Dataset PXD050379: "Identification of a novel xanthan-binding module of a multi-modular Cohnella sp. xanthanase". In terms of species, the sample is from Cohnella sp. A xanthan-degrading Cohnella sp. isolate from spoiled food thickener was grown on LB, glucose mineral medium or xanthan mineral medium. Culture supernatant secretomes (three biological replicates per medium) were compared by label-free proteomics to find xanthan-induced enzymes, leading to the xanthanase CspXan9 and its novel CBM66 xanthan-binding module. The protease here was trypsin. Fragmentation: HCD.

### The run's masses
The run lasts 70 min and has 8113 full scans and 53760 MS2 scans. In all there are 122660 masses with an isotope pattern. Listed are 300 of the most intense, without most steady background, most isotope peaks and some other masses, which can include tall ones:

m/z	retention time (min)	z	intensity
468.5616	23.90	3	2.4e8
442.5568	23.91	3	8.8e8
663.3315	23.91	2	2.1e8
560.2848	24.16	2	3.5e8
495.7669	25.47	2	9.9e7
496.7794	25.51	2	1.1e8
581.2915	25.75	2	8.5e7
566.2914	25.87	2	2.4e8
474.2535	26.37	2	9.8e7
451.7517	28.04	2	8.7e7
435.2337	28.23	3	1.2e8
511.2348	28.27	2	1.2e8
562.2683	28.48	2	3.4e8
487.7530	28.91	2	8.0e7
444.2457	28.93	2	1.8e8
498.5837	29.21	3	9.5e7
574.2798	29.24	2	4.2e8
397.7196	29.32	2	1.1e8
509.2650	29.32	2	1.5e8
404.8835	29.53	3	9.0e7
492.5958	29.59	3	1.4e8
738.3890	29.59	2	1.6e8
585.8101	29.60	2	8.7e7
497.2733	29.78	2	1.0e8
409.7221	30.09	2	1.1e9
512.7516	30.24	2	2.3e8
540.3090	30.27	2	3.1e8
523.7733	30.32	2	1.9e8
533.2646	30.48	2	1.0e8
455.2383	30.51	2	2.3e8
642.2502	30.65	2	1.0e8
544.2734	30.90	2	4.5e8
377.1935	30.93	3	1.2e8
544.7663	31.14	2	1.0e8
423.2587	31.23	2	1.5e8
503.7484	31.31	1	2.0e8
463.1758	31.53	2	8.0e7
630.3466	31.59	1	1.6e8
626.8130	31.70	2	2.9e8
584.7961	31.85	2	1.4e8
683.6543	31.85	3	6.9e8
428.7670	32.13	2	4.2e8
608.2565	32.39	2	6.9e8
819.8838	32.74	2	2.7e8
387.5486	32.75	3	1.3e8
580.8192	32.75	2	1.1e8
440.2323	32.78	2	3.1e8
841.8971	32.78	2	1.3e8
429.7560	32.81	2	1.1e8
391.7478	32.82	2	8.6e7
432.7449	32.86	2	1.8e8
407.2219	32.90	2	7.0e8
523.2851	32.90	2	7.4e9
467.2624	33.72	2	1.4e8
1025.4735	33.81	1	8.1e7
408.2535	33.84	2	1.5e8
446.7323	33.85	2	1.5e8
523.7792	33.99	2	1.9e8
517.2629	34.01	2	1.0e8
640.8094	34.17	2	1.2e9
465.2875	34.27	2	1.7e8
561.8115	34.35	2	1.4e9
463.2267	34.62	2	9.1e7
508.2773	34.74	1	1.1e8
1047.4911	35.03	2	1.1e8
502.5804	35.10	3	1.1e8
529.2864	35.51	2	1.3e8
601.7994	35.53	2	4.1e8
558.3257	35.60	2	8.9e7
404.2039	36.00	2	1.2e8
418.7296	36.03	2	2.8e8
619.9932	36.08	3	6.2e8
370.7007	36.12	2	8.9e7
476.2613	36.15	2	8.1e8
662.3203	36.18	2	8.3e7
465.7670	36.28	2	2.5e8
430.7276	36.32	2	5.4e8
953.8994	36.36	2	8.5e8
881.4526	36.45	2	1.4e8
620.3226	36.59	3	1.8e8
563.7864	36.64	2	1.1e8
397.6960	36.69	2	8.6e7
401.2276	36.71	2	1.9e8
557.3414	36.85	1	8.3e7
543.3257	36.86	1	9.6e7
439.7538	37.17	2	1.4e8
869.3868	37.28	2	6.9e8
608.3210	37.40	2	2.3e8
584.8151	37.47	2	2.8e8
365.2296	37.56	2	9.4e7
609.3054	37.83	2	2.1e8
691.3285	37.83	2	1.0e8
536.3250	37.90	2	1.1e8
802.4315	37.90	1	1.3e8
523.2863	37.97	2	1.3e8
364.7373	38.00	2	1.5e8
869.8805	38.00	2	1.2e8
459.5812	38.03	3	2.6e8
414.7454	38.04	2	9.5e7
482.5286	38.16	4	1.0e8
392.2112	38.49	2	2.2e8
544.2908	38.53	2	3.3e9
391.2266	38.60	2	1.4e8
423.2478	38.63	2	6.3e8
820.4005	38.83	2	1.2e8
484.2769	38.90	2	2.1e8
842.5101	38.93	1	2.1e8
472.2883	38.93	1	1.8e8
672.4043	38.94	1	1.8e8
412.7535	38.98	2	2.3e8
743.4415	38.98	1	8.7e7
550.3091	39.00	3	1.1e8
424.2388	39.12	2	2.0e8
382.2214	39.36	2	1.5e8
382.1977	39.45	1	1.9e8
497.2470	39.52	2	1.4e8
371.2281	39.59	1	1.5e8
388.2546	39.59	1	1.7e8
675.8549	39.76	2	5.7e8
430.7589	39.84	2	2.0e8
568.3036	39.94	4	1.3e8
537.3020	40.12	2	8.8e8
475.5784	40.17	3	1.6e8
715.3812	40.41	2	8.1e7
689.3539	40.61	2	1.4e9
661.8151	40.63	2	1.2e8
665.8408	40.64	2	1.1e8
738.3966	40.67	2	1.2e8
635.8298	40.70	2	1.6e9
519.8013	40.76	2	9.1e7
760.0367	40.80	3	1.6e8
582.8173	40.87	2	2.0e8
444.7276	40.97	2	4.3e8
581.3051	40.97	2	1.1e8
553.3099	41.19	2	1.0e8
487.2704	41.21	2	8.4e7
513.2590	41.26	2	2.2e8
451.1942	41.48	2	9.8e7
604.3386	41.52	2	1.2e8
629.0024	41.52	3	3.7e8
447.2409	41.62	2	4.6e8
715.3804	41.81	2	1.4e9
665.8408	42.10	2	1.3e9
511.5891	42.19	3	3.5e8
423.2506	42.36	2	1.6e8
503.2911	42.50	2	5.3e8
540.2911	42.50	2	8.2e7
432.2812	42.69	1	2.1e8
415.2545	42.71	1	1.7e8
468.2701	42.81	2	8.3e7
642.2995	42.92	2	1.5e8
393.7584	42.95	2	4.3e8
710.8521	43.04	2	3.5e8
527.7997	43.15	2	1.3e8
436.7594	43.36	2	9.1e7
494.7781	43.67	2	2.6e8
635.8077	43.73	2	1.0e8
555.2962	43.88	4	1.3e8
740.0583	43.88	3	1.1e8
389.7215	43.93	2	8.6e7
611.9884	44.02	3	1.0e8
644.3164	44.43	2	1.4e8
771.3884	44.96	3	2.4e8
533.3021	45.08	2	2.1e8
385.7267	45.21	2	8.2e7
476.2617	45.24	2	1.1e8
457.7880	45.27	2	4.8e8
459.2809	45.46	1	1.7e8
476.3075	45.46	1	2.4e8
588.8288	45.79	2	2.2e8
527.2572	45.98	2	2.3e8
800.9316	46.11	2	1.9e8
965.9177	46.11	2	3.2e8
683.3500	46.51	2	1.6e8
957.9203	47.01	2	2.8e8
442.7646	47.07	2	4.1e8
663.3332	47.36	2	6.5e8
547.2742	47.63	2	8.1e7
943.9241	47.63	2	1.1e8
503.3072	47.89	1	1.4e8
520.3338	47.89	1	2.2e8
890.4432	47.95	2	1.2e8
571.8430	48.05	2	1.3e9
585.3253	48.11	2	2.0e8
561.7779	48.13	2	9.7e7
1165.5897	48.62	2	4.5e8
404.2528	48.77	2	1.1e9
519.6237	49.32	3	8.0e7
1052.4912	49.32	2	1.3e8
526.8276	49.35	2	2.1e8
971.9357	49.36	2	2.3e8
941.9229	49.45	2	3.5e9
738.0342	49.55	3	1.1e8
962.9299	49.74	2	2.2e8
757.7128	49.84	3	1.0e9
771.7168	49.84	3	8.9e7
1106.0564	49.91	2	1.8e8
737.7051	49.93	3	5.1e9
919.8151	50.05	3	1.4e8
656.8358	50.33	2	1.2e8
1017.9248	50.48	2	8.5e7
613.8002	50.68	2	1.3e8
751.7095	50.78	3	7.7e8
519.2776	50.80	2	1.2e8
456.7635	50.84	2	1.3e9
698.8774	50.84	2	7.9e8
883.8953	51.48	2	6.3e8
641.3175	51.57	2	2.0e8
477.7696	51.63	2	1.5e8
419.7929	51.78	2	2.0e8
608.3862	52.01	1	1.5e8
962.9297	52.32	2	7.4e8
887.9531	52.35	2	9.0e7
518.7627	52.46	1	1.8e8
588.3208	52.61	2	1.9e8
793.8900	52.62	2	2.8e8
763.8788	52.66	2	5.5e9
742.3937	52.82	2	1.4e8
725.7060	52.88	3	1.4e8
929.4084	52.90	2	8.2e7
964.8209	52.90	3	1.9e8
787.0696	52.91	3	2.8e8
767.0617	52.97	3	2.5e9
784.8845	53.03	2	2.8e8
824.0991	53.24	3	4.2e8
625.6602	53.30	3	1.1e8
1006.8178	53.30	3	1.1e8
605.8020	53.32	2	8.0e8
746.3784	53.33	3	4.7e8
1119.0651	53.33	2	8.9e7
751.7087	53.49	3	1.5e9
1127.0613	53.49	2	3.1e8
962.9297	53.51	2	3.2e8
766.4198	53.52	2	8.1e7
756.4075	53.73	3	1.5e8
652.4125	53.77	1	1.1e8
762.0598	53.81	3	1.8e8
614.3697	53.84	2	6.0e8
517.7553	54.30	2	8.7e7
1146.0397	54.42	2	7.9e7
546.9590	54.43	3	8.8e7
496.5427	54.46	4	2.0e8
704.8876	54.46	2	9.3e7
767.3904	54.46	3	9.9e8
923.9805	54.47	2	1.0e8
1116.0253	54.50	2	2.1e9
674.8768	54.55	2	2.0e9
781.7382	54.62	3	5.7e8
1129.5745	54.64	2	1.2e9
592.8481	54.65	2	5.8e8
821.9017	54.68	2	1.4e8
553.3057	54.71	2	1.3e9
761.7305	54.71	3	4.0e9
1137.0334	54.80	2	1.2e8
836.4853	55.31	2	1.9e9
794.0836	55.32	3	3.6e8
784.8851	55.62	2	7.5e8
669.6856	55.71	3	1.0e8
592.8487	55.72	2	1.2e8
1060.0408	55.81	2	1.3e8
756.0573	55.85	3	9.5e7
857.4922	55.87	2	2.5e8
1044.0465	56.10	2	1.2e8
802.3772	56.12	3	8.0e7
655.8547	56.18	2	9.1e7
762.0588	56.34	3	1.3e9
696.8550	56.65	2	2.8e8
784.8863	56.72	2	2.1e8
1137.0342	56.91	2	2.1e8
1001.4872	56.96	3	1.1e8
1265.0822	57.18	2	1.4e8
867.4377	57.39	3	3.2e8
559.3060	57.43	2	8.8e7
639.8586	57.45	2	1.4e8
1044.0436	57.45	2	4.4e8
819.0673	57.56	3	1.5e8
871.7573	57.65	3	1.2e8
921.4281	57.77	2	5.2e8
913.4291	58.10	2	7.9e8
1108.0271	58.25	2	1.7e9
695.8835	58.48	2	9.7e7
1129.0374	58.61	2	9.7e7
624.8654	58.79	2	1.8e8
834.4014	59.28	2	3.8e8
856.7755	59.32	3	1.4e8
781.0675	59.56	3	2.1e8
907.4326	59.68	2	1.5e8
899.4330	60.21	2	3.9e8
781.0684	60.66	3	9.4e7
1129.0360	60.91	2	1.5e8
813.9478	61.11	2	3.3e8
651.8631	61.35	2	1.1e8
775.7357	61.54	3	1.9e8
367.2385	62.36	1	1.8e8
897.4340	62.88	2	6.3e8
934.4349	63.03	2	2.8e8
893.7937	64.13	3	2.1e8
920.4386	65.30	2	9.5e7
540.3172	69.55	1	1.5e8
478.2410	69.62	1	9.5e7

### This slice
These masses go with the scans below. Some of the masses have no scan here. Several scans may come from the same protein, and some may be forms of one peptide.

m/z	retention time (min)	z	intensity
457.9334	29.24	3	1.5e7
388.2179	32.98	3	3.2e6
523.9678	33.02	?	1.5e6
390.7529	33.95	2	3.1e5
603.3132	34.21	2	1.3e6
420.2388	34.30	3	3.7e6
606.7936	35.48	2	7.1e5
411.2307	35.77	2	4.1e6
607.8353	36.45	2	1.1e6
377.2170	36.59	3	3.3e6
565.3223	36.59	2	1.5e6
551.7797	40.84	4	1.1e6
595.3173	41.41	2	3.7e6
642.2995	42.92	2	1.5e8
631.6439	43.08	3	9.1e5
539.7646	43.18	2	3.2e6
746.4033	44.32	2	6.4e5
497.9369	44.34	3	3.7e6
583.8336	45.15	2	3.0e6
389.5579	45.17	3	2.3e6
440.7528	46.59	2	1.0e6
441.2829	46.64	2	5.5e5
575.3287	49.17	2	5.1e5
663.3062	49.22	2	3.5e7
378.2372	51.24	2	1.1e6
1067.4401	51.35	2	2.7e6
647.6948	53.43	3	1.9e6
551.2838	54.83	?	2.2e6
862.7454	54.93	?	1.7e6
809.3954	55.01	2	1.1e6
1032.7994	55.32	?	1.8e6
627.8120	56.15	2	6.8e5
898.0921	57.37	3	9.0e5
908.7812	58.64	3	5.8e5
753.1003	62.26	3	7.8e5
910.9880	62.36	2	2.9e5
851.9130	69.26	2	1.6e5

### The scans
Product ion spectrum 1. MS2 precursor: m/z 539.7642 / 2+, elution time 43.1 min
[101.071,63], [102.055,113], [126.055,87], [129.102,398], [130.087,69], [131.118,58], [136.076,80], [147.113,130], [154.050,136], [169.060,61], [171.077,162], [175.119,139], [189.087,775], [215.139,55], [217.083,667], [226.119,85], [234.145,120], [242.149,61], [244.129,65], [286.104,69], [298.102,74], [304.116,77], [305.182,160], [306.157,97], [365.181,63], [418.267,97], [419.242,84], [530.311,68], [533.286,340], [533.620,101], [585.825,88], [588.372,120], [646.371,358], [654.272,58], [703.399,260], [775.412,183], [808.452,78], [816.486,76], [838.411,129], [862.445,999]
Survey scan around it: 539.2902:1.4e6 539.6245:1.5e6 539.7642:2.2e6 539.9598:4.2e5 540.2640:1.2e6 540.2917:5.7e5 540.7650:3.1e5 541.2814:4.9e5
Marked peaks: imm. E at 102.055 | y1 at 175.119 | a2 at 189.087 | b2 at 217.083 | b3-H2O at 286.104 | b3 at 304.116 | y2 at 306.157 | y3 at 419.242 | y4 at 533.286 | y5 at 646.371 | y6 at 775.412 | y7 at 862.445
Peptide call: SESELNLMR, 99%

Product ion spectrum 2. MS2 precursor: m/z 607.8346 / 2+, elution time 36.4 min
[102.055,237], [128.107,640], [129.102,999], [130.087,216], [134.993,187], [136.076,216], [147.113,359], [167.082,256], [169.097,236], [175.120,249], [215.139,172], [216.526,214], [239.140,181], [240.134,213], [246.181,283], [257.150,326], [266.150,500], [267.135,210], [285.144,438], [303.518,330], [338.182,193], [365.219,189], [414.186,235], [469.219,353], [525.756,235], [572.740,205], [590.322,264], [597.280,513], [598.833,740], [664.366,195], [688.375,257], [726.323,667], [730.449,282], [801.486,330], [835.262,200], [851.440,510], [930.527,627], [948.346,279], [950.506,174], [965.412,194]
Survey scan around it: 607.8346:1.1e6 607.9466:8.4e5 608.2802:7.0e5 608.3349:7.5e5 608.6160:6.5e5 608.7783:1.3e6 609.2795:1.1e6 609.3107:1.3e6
Marked peaks: imm. E at 102.055 | a1 at 128.107 | y1-H2O at 129.102 | y1-NH3 at 130.087 | y1 at 147.113 | y2 at 246.181 | a2 at 257.150 | b2-H2O at 267.135 | b2 at 285.144 | b3 at 414.186 | precursor-H2O++ at 598.833 | y7 at 730.449 | y8 at 801.486 | y9 at 930.527
Peptide call: (ac)-LEEAGAKVEVK, 80%

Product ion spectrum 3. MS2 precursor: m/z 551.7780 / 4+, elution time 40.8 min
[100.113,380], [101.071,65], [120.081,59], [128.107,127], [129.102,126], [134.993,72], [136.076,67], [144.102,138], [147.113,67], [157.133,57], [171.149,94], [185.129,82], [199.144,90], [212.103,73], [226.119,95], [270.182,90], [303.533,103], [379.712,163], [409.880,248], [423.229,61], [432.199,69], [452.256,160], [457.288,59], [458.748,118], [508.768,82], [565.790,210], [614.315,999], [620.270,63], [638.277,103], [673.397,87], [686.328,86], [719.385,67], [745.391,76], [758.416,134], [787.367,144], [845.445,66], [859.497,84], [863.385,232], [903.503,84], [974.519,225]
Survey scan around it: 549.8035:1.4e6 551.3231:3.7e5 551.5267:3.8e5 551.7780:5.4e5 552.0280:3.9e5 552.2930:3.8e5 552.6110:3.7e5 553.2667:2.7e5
Marked peaks: imm. Q at 101.071 | imm. Y at 136.076 | y11+++ at 409.880 | b7++ at 432.199 | y9++ at 508.768 | y10++ at 565.790 | y11++ at 614.315 | b5-H2O at 620.270 | b5 at 638.277 | b7 at 863.385
Peptide call: ELHEEPQIPNYGVPDRGPR via the M+1 peak, 90%

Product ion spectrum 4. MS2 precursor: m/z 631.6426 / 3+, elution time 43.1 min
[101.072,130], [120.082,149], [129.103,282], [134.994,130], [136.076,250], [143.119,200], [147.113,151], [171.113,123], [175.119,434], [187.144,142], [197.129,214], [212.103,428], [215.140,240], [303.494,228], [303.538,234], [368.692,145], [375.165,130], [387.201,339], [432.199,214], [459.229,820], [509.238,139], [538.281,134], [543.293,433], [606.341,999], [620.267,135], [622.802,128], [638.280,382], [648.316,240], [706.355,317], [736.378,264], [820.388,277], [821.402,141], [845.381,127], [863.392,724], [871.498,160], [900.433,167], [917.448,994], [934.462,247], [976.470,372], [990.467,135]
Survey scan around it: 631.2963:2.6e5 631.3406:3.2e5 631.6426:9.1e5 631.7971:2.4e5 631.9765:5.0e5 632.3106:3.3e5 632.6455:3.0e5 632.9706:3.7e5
Marked peaks: imm. Q at 101.072 | imm. Y at 136.076 | y1 at 175.119 | VP internal at 197.129 | PN internal at 212.103 | a2 at 215.140 | PNY internal at 375.165 | y3 at 387.201 | b7++ at 432.199 | y8++ at 459.229 | b4 at 509.238 | y5 at 543.293 | b5-H2O at 620.267 | b5 at 638.280 | y6 at 706.355 | y7 at 820.388 | b7-H2O at 845.381 | b7 at 863.392 | y8-NH3 at 900.433 | y8 at 917.448 | b8 at 976.470
Peptide call: ELHEEPQIPNYGVPDR, 99%

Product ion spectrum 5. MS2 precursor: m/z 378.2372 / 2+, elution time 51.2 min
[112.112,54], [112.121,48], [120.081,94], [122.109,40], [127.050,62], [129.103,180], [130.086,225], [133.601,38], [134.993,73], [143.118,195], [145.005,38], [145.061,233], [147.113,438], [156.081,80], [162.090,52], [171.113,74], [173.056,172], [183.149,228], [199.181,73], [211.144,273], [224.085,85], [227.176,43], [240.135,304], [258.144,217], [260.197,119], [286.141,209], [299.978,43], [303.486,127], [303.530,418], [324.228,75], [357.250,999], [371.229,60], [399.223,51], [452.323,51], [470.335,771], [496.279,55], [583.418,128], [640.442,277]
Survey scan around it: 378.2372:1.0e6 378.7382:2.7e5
Marked peaks: y1-H2O at 129.103 | y1-NH3 at 130.086 | y1 at 147.113 | PL-CO internal at 183.149 | PL internal at 211.144 | a3 at 258.144 | y2 at 260.197 | b3 at 286.141 | LPI internal at 324.228 | y3 at 357.250 | a4 at 371.229 | b4 at 399.223 | y4-H2O at 452.323 | y4 at 470.335 | b5 at 496.279
Peptide call: STPLPIK, 85%

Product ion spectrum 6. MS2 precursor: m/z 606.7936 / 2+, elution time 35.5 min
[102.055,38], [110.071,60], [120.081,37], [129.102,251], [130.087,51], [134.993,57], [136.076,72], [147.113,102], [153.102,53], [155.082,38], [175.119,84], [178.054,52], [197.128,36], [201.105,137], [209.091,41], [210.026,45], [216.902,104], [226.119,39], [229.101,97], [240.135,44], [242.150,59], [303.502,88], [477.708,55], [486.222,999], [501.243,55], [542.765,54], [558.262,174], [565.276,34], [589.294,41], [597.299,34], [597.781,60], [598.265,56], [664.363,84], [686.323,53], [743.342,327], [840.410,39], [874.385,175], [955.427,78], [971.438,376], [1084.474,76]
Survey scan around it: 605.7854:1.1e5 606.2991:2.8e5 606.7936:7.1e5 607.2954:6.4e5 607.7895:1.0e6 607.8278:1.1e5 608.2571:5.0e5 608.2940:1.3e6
Marked peaks: GP internal at 155.082 | y1 at 175.119 | PM-CO internal at 201.105 | PM internal at 229.101 | b3 at 242.150 | y9-NH3++ at 477.708 | y9++ at 486.222 | y4 at 501.243 | y10++ at 542.765 | y5 at 558.262 | y6 at 686.323 | y7 at 743.342 | y8 at 874.385 | y9 at 971.438
Peptide call: AGLPMGQGPNDR, 99%

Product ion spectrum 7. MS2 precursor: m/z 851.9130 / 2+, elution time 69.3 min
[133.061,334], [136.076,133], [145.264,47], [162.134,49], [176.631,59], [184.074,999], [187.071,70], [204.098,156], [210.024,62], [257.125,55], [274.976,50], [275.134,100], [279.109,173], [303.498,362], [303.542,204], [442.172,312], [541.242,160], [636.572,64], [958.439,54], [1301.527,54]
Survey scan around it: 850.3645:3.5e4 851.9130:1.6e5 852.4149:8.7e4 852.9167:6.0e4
Marked peaks: nothing assigned
Peptide call: none found

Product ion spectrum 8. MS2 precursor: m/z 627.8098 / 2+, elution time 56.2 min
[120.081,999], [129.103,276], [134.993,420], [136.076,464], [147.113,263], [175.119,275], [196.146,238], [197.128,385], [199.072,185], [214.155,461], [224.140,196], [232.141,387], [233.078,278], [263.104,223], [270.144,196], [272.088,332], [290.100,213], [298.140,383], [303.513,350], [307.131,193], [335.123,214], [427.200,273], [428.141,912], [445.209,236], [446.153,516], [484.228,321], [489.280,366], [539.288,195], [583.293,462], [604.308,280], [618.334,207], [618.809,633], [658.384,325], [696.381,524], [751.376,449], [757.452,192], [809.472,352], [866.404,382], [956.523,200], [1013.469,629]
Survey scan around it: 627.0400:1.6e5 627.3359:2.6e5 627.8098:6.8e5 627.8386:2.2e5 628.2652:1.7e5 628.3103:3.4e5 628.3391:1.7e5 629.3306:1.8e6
Marked peaks: imm. F at 120.081 | y1 at 175.119 | a2 at 214.155 | b2-H2O at 224.140 | y2 at 232.141 | y5 at 489.280 | y6 at 604.308 | precursor-H2O++ at 618.809 | y7 at 751.376 | y8 at 866.404 | y9 at 1013.469
Peptide call: QLFDFDGLSGR, 99%

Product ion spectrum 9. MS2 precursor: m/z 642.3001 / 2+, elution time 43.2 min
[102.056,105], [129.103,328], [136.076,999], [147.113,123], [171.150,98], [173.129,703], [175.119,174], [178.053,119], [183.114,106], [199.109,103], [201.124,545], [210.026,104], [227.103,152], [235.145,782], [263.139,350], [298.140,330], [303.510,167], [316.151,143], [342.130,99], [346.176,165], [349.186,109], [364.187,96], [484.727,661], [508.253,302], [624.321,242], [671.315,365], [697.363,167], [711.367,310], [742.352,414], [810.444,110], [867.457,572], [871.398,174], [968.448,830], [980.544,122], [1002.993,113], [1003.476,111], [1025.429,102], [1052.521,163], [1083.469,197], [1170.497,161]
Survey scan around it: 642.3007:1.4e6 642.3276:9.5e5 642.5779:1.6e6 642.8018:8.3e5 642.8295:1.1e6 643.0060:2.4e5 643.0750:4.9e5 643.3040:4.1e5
Marked peaks: imm. E at 102.056 | imm. Y at 136.076 | a2 at 173.129 | y1 at 175.119 | b2-H2O at 183.114 | PE-CO internal at 199.109 | b2 at 201.124 | PE internal at 227.103 | b3-H2O at 298.140 | b3 at 316.151 | DPE internal at 342.130 | y8++ at 484.727 | y4 at 508.253 | y5 at 671.315 | y6 at 742.352 | y7 at 871.398 | y8 at 968.448 | y9 at 1083.469 | y10 at 1170.497
Peptide call: LSDPEAYGFER, 99%

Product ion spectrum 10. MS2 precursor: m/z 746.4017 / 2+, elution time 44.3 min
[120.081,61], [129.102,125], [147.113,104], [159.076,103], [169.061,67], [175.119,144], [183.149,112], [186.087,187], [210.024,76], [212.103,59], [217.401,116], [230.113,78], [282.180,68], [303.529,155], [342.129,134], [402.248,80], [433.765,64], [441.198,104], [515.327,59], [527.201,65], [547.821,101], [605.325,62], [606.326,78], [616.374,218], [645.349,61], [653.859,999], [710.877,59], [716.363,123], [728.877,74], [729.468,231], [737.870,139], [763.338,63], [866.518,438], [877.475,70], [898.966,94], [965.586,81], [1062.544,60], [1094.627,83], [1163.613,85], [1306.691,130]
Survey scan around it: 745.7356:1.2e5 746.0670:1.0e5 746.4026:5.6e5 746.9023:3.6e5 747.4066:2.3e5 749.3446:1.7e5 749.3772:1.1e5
Marked peaks: b2-NH3 at 169.061 | y1 at 175.119 | b2 at 186.087 | NP internal at 212.103 | PDE internal at 342.129 | y4 at 402.248 | y8++ at 433.765 | PDEV internal at 441.198 | y5 at 515.327 | b5 at 527.201 | y10++ at 547.821 | y11++ at 605.325 | y6 at 616.374 | y12-NH3++ at 645.349 | y12++ at 653.859 | y13++ at 710.877 | y7 at 729.468 | b7 at 763.338 | y8 at 866.518 | y9 at 965.586 | y10 at 1094.627 | y12 at 1306.691
Peptide call: ANPDEVHLTIGAVR, 99%

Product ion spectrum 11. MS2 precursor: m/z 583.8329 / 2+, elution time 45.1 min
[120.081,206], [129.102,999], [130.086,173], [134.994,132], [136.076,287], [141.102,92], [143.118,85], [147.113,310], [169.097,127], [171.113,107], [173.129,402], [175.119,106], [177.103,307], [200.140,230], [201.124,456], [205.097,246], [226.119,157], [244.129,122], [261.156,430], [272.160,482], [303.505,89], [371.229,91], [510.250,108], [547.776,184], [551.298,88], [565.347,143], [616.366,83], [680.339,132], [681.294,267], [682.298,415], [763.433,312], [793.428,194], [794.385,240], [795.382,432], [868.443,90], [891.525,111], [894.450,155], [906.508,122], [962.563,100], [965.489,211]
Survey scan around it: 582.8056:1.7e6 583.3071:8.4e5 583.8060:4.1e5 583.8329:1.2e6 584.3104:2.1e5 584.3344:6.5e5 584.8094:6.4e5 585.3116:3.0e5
Marked peaks: imm. F at 120.081 | y1-H2O at 129.102 | y1-NH3 at 130.086 | y1 at 147.113 | a2 at 177.103 | b2 at 205.097 | y2-NH3 at 244.129 | y2 at 261.156 | b5 at 551.298 | y5 at 616.366 | b6 at 680.339 | y6 at 763.433 | b7 at 793.428 | y7 at 891.525 | b8 at 906.508 | y8 at 962.563
Peptide call: GFAKFQ(deam)IINK, 99%

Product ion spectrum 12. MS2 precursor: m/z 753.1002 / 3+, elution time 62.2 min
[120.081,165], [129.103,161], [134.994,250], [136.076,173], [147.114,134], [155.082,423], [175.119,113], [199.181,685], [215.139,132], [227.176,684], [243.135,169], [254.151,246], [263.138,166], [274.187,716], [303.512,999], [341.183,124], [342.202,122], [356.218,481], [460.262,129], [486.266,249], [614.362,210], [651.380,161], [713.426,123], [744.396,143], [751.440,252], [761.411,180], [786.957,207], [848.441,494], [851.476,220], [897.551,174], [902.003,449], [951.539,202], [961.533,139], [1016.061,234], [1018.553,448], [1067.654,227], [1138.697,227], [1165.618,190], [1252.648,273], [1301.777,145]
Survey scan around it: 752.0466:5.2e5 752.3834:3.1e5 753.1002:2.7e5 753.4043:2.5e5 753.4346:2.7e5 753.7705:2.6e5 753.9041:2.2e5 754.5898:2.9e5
Marked peaks: imm. Y at 136.076 | y1 at 175.119 | a2 at 199.181 | LE-CO internal at 215.139 | b2 at 227.176 | LE internal at 243.135 | y2 at 274.187 | KPD internal at 341.183 | LEV internal at 342.202 | b3 at 356.218 | y4 at 486.266 | y5 at 614.362 | y12++ at 651.380 | y6 at 713.426 | y14++ at 751.440 | y15++ at 786.957 | y16++ at 851.476 | y8 at 897.551 | y17++ at 902.003 | y18++ at 951.539 | y19++ at 1016.061 | y10 at 1067.654 | y11 at 1138.697
Peptide call: LLEVTEASLYAGLALVKPDVR, 99%

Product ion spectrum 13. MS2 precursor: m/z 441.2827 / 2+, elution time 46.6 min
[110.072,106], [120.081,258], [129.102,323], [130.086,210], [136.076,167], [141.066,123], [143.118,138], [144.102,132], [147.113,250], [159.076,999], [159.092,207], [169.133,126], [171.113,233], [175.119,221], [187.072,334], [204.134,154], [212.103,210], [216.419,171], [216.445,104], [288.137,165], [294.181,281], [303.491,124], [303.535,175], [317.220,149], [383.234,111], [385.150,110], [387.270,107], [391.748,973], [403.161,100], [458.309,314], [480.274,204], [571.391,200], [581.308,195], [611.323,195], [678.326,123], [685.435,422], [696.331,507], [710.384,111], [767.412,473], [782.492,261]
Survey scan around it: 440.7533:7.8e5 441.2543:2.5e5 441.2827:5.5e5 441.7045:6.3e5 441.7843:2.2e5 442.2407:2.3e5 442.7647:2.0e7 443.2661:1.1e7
Marked peaks: a2 at 169.133 | y1 at 175.119 | y7-NH3++ at 383.234 | y3 at 387.270 | y7++ at 391.748 | y4 at 458.309 | y5 at 571.391 | y6 at 685.435 | y7 at 782.492
Peptide call: VPNLALVR, 99%

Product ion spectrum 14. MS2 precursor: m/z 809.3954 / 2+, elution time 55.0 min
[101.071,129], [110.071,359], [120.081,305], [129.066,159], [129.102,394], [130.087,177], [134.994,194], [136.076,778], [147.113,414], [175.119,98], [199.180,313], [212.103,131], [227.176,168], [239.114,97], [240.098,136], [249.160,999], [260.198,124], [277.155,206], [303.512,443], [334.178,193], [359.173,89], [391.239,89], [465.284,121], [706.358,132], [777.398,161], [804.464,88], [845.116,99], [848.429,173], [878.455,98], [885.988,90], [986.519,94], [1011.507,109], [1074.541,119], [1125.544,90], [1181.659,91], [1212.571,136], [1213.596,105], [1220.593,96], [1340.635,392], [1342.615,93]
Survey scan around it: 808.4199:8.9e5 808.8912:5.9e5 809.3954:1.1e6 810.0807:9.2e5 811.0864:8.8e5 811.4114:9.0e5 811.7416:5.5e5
Marked peaks: GA-CO internal at 101.071 | GA internal at 129.066 | y1-H2O at 129.102 | y1-NH3 at 130.087 | imm. Y at 136.076 | y1 at 147.113 | a2 at 249.160 | b2 at 277.155 | b3 at 334.178 | y3 at 391.239 | y5 at 706.358 | y6 at 777.398 | y7 at 848.429 | y8 at 1011.507 | y9 at 1125.544 | y10 at 1212.571 | y12 at 1340.635
Peptide call: YIGASNYAAWELMK via the M+1 peak, 98%

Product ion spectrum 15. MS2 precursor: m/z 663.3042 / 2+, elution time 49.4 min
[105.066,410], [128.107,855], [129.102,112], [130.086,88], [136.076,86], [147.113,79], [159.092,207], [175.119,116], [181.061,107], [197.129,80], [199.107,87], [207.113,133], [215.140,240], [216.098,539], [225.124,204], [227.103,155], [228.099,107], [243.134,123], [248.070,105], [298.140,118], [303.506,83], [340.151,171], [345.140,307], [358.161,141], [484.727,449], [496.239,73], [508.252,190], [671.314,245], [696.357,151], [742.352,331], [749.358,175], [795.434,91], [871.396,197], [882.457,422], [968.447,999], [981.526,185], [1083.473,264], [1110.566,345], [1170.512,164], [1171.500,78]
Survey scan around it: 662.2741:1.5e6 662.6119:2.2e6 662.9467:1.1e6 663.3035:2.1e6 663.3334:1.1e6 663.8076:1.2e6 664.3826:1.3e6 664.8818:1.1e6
Relative to scan 9, the neutral mass is about 42.01 Da heavier. Shared peaks include that scan's y4, y5, y6, y7, y8, y8++, y9 and y10. Moved by the same mass: that scan's b2 to 243.134, b3 to 358.161.
Marked peaks: a1 at 128.107 | imm. Y at 136.076 | y1 at 175.119 | PE-CO internal at 199.107 | a2 at 215.140 | b2-H2O at 225.124 | PE internal at 227.103 | b2 at 243.134 | PEA internal at 298.140 | b3-H2O at 340.151 | b3 at 358.161 | y8++ at 484.727 | y4 at 508.252 | y5 at 671.314 | y6 at 742.352 | y7 at 871.396 | y8 at 968.447 | y9 at 1083.473 | y10 at 1170.512
Peptide call: (ac)-LSDPEAYGFER, 85%

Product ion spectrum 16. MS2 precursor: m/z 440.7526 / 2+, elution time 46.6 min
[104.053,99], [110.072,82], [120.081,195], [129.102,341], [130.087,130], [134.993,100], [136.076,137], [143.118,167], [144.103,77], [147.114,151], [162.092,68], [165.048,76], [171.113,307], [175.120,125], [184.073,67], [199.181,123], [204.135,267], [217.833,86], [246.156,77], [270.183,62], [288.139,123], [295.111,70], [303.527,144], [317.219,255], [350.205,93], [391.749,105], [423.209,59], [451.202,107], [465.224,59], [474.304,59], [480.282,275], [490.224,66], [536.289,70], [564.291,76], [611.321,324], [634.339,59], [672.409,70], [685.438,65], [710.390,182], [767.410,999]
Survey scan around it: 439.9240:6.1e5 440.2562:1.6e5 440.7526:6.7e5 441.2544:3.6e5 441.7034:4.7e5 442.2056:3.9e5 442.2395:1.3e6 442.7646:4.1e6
Marked peaks: imm. M at 104.053 | y1-H2O at 129.102 | y1-NH3 at 130.087 | imm. Y at 136.076 | a2 at 143.118 | y1 at 147.114 | b2 at 171.113 | y2 at 204.135 | b3 at 270.183 | GVM internal at 288.139 | MY internal at 295.111 | y3 at 317.219 | GVMY internal at 451.202 | y4 at 480.282 | a5 at 536.289 | b5 at 564.291 | y5 at 611.321 | y6 at 710.390 | y7 at 767.410
Peptide call: IGVMYLGK, 99%

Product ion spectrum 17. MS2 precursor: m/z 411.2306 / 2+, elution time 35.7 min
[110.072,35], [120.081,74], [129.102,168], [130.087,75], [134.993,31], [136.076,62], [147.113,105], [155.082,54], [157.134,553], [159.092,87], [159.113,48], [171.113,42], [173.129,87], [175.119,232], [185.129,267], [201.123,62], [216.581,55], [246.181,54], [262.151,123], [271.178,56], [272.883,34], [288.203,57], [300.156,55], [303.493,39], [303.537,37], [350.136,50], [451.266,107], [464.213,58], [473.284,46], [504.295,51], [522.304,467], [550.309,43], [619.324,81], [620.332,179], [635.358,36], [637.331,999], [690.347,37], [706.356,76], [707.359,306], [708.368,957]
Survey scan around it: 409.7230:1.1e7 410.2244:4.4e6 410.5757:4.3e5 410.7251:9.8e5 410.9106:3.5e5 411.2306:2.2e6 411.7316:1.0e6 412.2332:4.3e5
Marked peaks: imm. Y at 136.076 | a2 at 157.134 | y1 at 175.119 | b2 at 185.129 | y2-NH3 at 271.178 | y2 at 288.203 | b3 at 300.156 | DAY internal at 350.136 | y3 at 451.266 | y4-H2O at 504.295 | y4 at 522.304 | y5-H2O at 619.324 | y5 at 637.331 | y6 at 708.368
Peptide call: IADAYIR, 98%

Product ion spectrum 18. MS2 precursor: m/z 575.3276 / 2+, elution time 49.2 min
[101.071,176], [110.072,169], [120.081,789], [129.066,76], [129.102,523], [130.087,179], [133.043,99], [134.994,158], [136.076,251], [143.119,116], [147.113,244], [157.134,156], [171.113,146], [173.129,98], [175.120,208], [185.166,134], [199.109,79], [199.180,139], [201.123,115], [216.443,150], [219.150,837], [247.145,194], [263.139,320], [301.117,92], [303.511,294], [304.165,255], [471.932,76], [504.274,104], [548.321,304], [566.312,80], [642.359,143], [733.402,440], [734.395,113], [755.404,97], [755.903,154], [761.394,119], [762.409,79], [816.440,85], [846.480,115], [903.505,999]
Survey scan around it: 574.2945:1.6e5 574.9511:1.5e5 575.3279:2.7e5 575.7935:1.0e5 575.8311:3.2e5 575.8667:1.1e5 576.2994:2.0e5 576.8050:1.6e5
Marked peaks: imm. Q at 101.071 | imm. F at 120.081 | imm. Y at 136.076 | GL-CO internal at 143.119 | GL internal at 171.113 | y1 at 175.120 | a2 at 219.150 | b2 at 247.145 | b3 at 304.165 | y4 at 548.321 | precursor-H2O++ at 566.312 | y6 at 733.402 | y7 at 846.480 | y8 at 903.505
Peptide call: FVGLGQPIYR, 98%

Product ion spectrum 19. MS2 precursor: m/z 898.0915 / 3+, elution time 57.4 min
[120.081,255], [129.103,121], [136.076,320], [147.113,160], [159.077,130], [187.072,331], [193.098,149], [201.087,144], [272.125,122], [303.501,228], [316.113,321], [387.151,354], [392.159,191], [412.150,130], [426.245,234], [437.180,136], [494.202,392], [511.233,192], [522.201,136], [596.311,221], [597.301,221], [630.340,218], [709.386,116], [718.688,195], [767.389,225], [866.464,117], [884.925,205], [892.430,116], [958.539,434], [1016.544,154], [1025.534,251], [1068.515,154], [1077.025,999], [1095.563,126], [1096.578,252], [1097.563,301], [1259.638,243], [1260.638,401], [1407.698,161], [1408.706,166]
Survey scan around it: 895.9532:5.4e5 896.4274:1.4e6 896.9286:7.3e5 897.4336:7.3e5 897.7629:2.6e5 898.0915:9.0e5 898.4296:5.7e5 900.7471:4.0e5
Marked peaks: imm. F at 120.081 | imm. Y at 136.076 | a2 at 193.098 | PSS internal at 272.125 | b4 at 392.159 | y4 at 426.245 | b5-NH3 at 522.201 | y6 at 630.340 | y7 at 767.389 | y8 at 866.464 | y16++ at 884.925 | y20-NH3++ at 1068.515 | y20++ at 1077.025
Peptide call: GYNGFPSSIC(cam)ASVNEELVHGFPGPR via the M+1 peak, 50% or GYN(deam)GFPSSIC(cam)ASVNEELVHGFPGPR, 40%
Either deamidation, or the instrument picked a heavier isotope.

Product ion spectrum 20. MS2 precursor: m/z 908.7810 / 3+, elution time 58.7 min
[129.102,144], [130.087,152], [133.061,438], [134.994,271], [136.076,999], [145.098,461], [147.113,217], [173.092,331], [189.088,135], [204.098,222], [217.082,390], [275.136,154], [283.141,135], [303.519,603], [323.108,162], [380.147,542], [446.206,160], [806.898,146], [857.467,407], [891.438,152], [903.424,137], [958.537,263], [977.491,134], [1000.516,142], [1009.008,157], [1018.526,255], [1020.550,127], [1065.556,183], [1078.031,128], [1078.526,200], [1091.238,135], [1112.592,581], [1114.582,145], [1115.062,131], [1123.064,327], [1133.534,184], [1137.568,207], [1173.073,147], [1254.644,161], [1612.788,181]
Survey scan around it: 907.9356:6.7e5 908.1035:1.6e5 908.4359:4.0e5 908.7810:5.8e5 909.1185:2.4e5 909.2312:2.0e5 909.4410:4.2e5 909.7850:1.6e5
Marked peaks: imm. Y at 136.076 | a2 at 189.088 | b2 at 217.082 | b3 at 380.147 | y14++ at 806.898 | y7 at 857.467 | y8 at 958.537 | y17++ at 1009.008 | y18++ at 1065.556 | y10 at 1112.592 | y19++ at 1123.064 | y14 at 1612.788
Peptide call: TDYVDLYQIHTFDPGTPLEETLR via the M+1 peak, 90%

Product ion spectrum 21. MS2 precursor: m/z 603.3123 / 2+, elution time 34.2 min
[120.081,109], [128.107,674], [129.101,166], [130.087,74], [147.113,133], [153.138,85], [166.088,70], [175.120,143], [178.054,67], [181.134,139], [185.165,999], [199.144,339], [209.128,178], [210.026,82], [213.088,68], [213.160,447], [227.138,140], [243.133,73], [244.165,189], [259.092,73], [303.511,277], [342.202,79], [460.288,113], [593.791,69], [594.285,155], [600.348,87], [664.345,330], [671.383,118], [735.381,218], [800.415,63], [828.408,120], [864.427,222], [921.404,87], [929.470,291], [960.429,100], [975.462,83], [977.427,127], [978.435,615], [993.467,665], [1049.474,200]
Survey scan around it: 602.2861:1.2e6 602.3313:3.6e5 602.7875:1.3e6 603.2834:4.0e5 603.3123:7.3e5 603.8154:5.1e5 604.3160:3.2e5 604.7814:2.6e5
Marked peaks: y1 at 175.120 | a2 at 185.165 | b2 at 213.160 | b3 at 342.202 | y4 at 460.288 | y6-CH4SO at 600.348 | y6 at 664.345 | y7-CH4SO at 671.383 | y7 at 735.381 | y8 at 864.427 | y9-CH4SO at 929.470 | y9-H2O at 975.462 | y9 at 993.467
Peptide call: VIEEAGM(ox)SVVR, 99%

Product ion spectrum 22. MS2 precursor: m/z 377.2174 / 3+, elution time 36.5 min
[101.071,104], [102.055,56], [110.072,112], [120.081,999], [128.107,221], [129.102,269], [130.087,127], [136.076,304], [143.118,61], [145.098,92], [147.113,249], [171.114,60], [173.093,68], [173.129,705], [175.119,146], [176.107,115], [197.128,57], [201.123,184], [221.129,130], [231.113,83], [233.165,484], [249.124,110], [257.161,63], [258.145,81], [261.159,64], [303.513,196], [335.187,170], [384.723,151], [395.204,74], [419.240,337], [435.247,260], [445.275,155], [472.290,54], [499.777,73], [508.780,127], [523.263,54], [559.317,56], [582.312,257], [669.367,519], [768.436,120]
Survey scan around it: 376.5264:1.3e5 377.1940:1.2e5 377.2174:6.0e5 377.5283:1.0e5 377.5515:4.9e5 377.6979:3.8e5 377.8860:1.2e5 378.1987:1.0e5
Marked peaks: imm. Q at 101.071 | imm. H at 110.072 | imm. F at 120.081 | y1-H2O at 129.102 | y1-NH3 at 130.087 | GI-CO internal at 143.118 | y1 at 147.113 | GI internal at 171.114 | TV-CO internal at 173.129 | TV internal at 201.123 | FT-CO internal at 221.129 | FT-H2O internal at 231.113 | a2 at 233.165 | FT internal at 249.124 | y2-H2O at 257.161 | y2-NH3 at 258.145 | b2 at 261.159 | y6++ at 335.187 | y7++ at 384.723 | SHGI internal at 395.204 | b8-H2O++ at 419.240 | y8++ at 435.247 | y4 at 445.275 | y9-H2O++ at 499.777 | y9++ at 508.780 | y6 at 669.367 | y7 at 768.436
Peptide call: LFTVSHGIQK, 99%

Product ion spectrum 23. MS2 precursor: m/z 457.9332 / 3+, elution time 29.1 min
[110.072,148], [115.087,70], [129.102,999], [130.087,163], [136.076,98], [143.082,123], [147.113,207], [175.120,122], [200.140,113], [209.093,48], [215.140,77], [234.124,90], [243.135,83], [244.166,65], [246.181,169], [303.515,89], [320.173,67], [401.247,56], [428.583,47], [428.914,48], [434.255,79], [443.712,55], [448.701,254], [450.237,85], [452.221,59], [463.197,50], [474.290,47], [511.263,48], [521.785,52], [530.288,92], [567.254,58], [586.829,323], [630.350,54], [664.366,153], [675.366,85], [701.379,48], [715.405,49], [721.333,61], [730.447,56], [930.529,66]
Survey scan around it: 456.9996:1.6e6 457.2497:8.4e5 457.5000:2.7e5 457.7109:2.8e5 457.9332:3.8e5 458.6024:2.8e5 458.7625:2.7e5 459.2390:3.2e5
Marked peaks: y1-H2O at 129.102 | y1-NH3 at 130.087 | y1 at 147.113 | b2 at 200.140 | y2 at 246.181 | y8++ at 401.247 | y12+++ at 434.255 | y4 at 474.290 | y10++ at 530.288 | y11++ at 586.829 | y7 at 730.447 | y9 at 930.529
Peptide call: AKLEEAGAKVEVK, 99%

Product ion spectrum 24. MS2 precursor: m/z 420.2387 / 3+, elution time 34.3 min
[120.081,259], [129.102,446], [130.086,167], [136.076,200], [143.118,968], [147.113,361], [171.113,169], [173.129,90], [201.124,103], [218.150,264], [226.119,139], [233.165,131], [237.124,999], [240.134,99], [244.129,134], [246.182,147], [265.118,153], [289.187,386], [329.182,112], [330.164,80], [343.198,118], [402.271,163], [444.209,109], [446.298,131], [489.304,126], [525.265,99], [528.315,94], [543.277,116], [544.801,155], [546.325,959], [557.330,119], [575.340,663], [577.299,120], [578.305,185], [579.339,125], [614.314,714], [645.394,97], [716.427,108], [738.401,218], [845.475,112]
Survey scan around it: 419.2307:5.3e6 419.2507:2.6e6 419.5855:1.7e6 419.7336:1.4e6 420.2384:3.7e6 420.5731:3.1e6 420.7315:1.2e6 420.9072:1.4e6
Marked peaks: nothing assigned
Peptide call: unassigned

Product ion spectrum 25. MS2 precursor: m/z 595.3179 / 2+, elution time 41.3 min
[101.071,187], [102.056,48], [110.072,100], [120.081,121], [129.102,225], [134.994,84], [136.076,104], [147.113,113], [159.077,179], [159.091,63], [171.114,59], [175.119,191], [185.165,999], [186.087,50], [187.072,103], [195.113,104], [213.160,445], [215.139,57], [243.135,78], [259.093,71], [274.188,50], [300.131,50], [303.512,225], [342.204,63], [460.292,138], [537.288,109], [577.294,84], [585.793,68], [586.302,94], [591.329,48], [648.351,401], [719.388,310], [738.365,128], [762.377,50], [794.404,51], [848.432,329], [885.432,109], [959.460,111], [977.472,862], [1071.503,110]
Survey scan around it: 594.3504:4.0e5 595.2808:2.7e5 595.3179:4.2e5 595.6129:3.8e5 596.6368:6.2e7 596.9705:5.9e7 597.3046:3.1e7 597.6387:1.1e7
Compared with scan 21, the neutral mass is about 15.99 Da lighter. The peaks in common include that scan's b2, b3, y1 and y4. Moved by the same mass: scan 21's y6 to 648.351, y7 to 719.388, y8 to 848.432, y9 to 977.472.
Marked peaks: imm. E at 102.056 | y1 at 175.119 | a2 at 185.165 | b2 at 213.160 | IE-CO internal at 215.139 | IE internal at 243.135 | EE internal at 259.093 | y2 at 274.188 | b3 at 342.204 | y4 at 460.292 | y5 at 591.329 | y6 at 648.351 | y7 at 719.388 | y8 at 848.432 | y9-H2O at 959.460 | y9 at 977.472
Peptide call: VIEEAGMSVVR, 99%

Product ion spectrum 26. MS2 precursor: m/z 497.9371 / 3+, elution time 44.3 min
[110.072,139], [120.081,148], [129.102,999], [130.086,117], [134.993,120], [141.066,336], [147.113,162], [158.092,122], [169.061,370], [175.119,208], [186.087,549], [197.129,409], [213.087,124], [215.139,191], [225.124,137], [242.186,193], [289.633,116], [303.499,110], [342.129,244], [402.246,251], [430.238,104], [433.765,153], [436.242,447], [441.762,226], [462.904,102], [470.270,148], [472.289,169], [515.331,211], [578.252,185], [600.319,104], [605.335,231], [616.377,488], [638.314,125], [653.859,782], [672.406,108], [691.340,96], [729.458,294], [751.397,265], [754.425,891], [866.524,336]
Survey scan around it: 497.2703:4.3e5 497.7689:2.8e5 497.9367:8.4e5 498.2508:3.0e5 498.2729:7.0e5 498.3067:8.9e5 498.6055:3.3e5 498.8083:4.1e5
The same neutral mass as scan 10, at another charge and at about the same time. The peaks in common include scan 10's y4, y5, y6, y7, y8, y8++, y11++ and y12++.
Marked peaks: imm. H at 110.072 | a2 at 158.092 | b2-NH3 at 169.061 | y1 at 175.119 | b2 at 186.087 | PDE internal at 342.129 | y4 at 402.246 | y8++ at 433.765 | y12+++ at 436.242 | y5 at 515.331 | y11++ at 605.335 | y6 at 616.377 | y12++ at 653.859 | PDEVHL internal at 691.340 | y7 at 729.458 | y8 at 866.524
Peptide call: ANPDEVHLTIGAVR, 99%

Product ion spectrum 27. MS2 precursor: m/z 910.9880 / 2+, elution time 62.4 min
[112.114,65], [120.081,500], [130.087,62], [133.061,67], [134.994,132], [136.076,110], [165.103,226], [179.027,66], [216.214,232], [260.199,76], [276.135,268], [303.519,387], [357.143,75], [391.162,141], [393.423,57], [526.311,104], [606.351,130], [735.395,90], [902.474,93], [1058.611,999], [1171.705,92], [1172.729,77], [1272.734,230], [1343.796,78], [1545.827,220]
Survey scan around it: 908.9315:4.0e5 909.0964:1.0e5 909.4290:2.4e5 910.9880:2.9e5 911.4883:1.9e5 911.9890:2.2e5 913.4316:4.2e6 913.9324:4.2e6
Marked peaks: nothing assigned
Peptide call: not identified

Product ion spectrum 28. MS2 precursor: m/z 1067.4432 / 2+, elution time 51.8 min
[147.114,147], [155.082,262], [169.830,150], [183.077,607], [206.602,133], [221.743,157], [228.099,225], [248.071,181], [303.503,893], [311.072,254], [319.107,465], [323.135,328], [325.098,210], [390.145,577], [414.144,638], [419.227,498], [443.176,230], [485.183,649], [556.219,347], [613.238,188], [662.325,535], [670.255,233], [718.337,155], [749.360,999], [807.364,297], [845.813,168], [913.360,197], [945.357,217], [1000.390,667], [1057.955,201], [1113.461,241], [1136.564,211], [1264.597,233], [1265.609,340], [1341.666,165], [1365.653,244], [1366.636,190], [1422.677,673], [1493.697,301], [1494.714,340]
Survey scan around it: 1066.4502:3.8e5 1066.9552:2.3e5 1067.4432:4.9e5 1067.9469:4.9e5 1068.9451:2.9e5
Marked peaks: nothing assigned
Peptide call: unknown

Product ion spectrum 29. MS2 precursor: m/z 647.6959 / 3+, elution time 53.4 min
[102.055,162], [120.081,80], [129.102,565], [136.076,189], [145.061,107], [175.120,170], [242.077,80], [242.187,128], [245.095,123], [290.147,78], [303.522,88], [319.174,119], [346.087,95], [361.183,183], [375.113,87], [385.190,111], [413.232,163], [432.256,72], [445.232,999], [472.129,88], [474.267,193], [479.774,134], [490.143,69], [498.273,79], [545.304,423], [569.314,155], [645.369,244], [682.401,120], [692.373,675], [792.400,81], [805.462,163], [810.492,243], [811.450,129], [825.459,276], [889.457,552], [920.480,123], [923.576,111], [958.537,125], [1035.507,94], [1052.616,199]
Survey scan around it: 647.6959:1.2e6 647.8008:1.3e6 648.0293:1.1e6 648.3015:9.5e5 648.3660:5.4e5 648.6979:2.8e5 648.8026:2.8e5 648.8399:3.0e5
Marked peaks: imm. E at 102.055 | y1 at 175.120 | b2 at 242.187 | y3 at 319.174 | PGMV internal at 385.190 | y8-CH4SO++ at 413.232 | y4 at 432.256 | y8++ at 445.232 | PGMVL internal at 498.273 | PGMVLA internal at 569.314 | y6 at 645.369 | y7 at 792.400 | b8 at 810.492 | y8-CH4SO at 825.459 | y8 at 889.457 | b9 at 923.576 | b10 at 1052.616
Peptide call: LKPGMVLAIEPM(ox)VNLGSR, 99%

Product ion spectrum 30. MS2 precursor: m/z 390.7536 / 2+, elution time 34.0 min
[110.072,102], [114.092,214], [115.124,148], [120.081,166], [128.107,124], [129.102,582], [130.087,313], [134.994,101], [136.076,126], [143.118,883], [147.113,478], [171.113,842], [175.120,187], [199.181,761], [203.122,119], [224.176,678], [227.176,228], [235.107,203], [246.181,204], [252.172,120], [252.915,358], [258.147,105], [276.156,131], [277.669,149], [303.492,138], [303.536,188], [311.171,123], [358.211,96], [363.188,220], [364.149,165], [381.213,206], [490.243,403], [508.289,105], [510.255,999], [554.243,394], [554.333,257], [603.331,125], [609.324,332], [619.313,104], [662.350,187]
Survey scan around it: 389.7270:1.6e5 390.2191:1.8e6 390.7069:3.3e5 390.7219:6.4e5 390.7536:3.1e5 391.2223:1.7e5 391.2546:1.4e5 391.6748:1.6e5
Marked peaks: nothing assigned
Peptide call: no confident match

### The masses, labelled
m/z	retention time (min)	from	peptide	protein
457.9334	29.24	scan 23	AKLEEAGAKVEVK	rplL
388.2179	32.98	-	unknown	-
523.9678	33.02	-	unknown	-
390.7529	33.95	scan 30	unknown	-
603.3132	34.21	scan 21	VIEEAGM(ox)SVVR	map
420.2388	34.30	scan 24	unknown	-
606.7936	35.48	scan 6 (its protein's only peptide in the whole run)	AGLPMGQGPNDR	Aldo/keto reductase (A0ABT6THG7) (rests on one peptide)
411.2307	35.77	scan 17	IADAYIR	map
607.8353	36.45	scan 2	(ac)-LEEAGAKVEVK (uncertain)	rplL, if the peptide is right
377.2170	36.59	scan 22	LFTVSHGIQK	map
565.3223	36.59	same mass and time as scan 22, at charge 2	LFTVSHGIQK	map
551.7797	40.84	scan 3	ELHEEPQIPNYGVPDRGPR via the M+1 peak	map
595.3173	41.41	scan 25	VIEEAGMSVVR	map
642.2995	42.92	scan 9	LSDPEAYGFER	Phage tail tube protein (A0ABT6TNU8)
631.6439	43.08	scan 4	ELHEEPQIPNYGVPDR	map
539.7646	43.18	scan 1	SESELNLMR	map
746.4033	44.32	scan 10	ANPDEVHLTIGAVR	Assimilatory sulfite reductase (NADPH) flavoprotein subunit (A0ABT6TJ10)
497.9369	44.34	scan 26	ANPDEVHLTIGAVR	Assimilatory sulfite reductase (NADPH) flavoprotein subunit (A0ABT6TJ10)
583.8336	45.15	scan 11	GFAKFQ(deam)IINK	Phage tail tube protein (A0ABT6TNU8)
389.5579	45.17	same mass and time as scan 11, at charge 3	GFAKFQ(deam)IINK	Phage tail tube protein (A0ABT6TNU8)
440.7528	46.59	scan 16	IGVMYLGK	ATP-binding cassette domain-containing protein (A0ABT6TLM4)
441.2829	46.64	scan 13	VPNLALVR	trmB
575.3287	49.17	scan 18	FVGLGQPIYR	trmB
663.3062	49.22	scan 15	(ac)-LSDPEAYGFER	Phage tail tube protein (A0ABT6TNU8)
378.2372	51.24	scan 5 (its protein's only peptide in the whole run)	STPLPIK	Carbohydrate ABC transporter membrane protein 2 (CUT1 family) (A0A3D9JRI1) (rests on one peptide)
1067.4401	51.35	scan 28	unknown	-
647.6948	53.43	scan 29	LKPGMVLAIEPM(ox)VNLGSR	map
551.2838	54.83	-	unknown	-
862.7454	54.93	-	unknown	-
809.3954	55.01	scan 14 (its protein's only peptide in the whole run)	YIGASNYAAWELMK via the M+1 peak	Aldo/keto reductase (A0ABT6THG7) (rests on one peptide)
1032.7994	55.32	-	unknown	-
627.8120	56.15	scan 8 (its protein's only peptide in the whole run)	QLFDFDGLSGR	Class I SAM-dependent methyltransferase (A0ABT6T9E4) (rests on one peptide)
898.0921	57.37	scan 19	GYNGFPSSIC(cam)ASVNEELVHGFPGPR via the M+1 peak (uncertain)	map
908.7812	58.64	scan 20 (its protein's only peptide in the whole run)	TDYVDLYQIHTFDPGTPLEETLR via the M+1 peak	Aldo/keto reductase (A0ABT6THG7) (rests on one peptide)
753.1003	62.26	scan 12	LLEVTEASLYAGLALVKPDVR	map
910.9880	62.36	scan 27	unknown	-
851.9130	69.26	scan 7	unknown	-

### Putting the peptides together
- Scans 1, 3, 4, 12, 17, 19, 21, 22, 25 and 29: 9 peptides of Methionine aminopeptidase (map, A0ABT6T9B9, Cohnella hashimotonis). These scans cover residues 6-14, 43-49, 59-83, 122-163 and 173-209 of its 250 residues.
- Scans 6, 14 and 20: 3 peptides of Aldo/keto reductase (KB449_09935, A0ABT6THG7, Cohnella hashimotonis). These scans cover residues 79-90, 110-132 and 145-158 of its 325 residues.
- Scans 9, 11 and 15: 2 peptides of Phage tail tube protein (KB449_26450, A0ABT6TNU8, Cohnella hashimotonis). These scans cover residues 73-93 of its 135 residues.
- Scans 13 and 18: 2 peptides of tRNA (guanine-N(7)-)-methyltransferase (trmB, A0ABT6TLR1, Cohnella hashimotonis). These scans cover residues 93-100 and 204-213 of its 261 residues.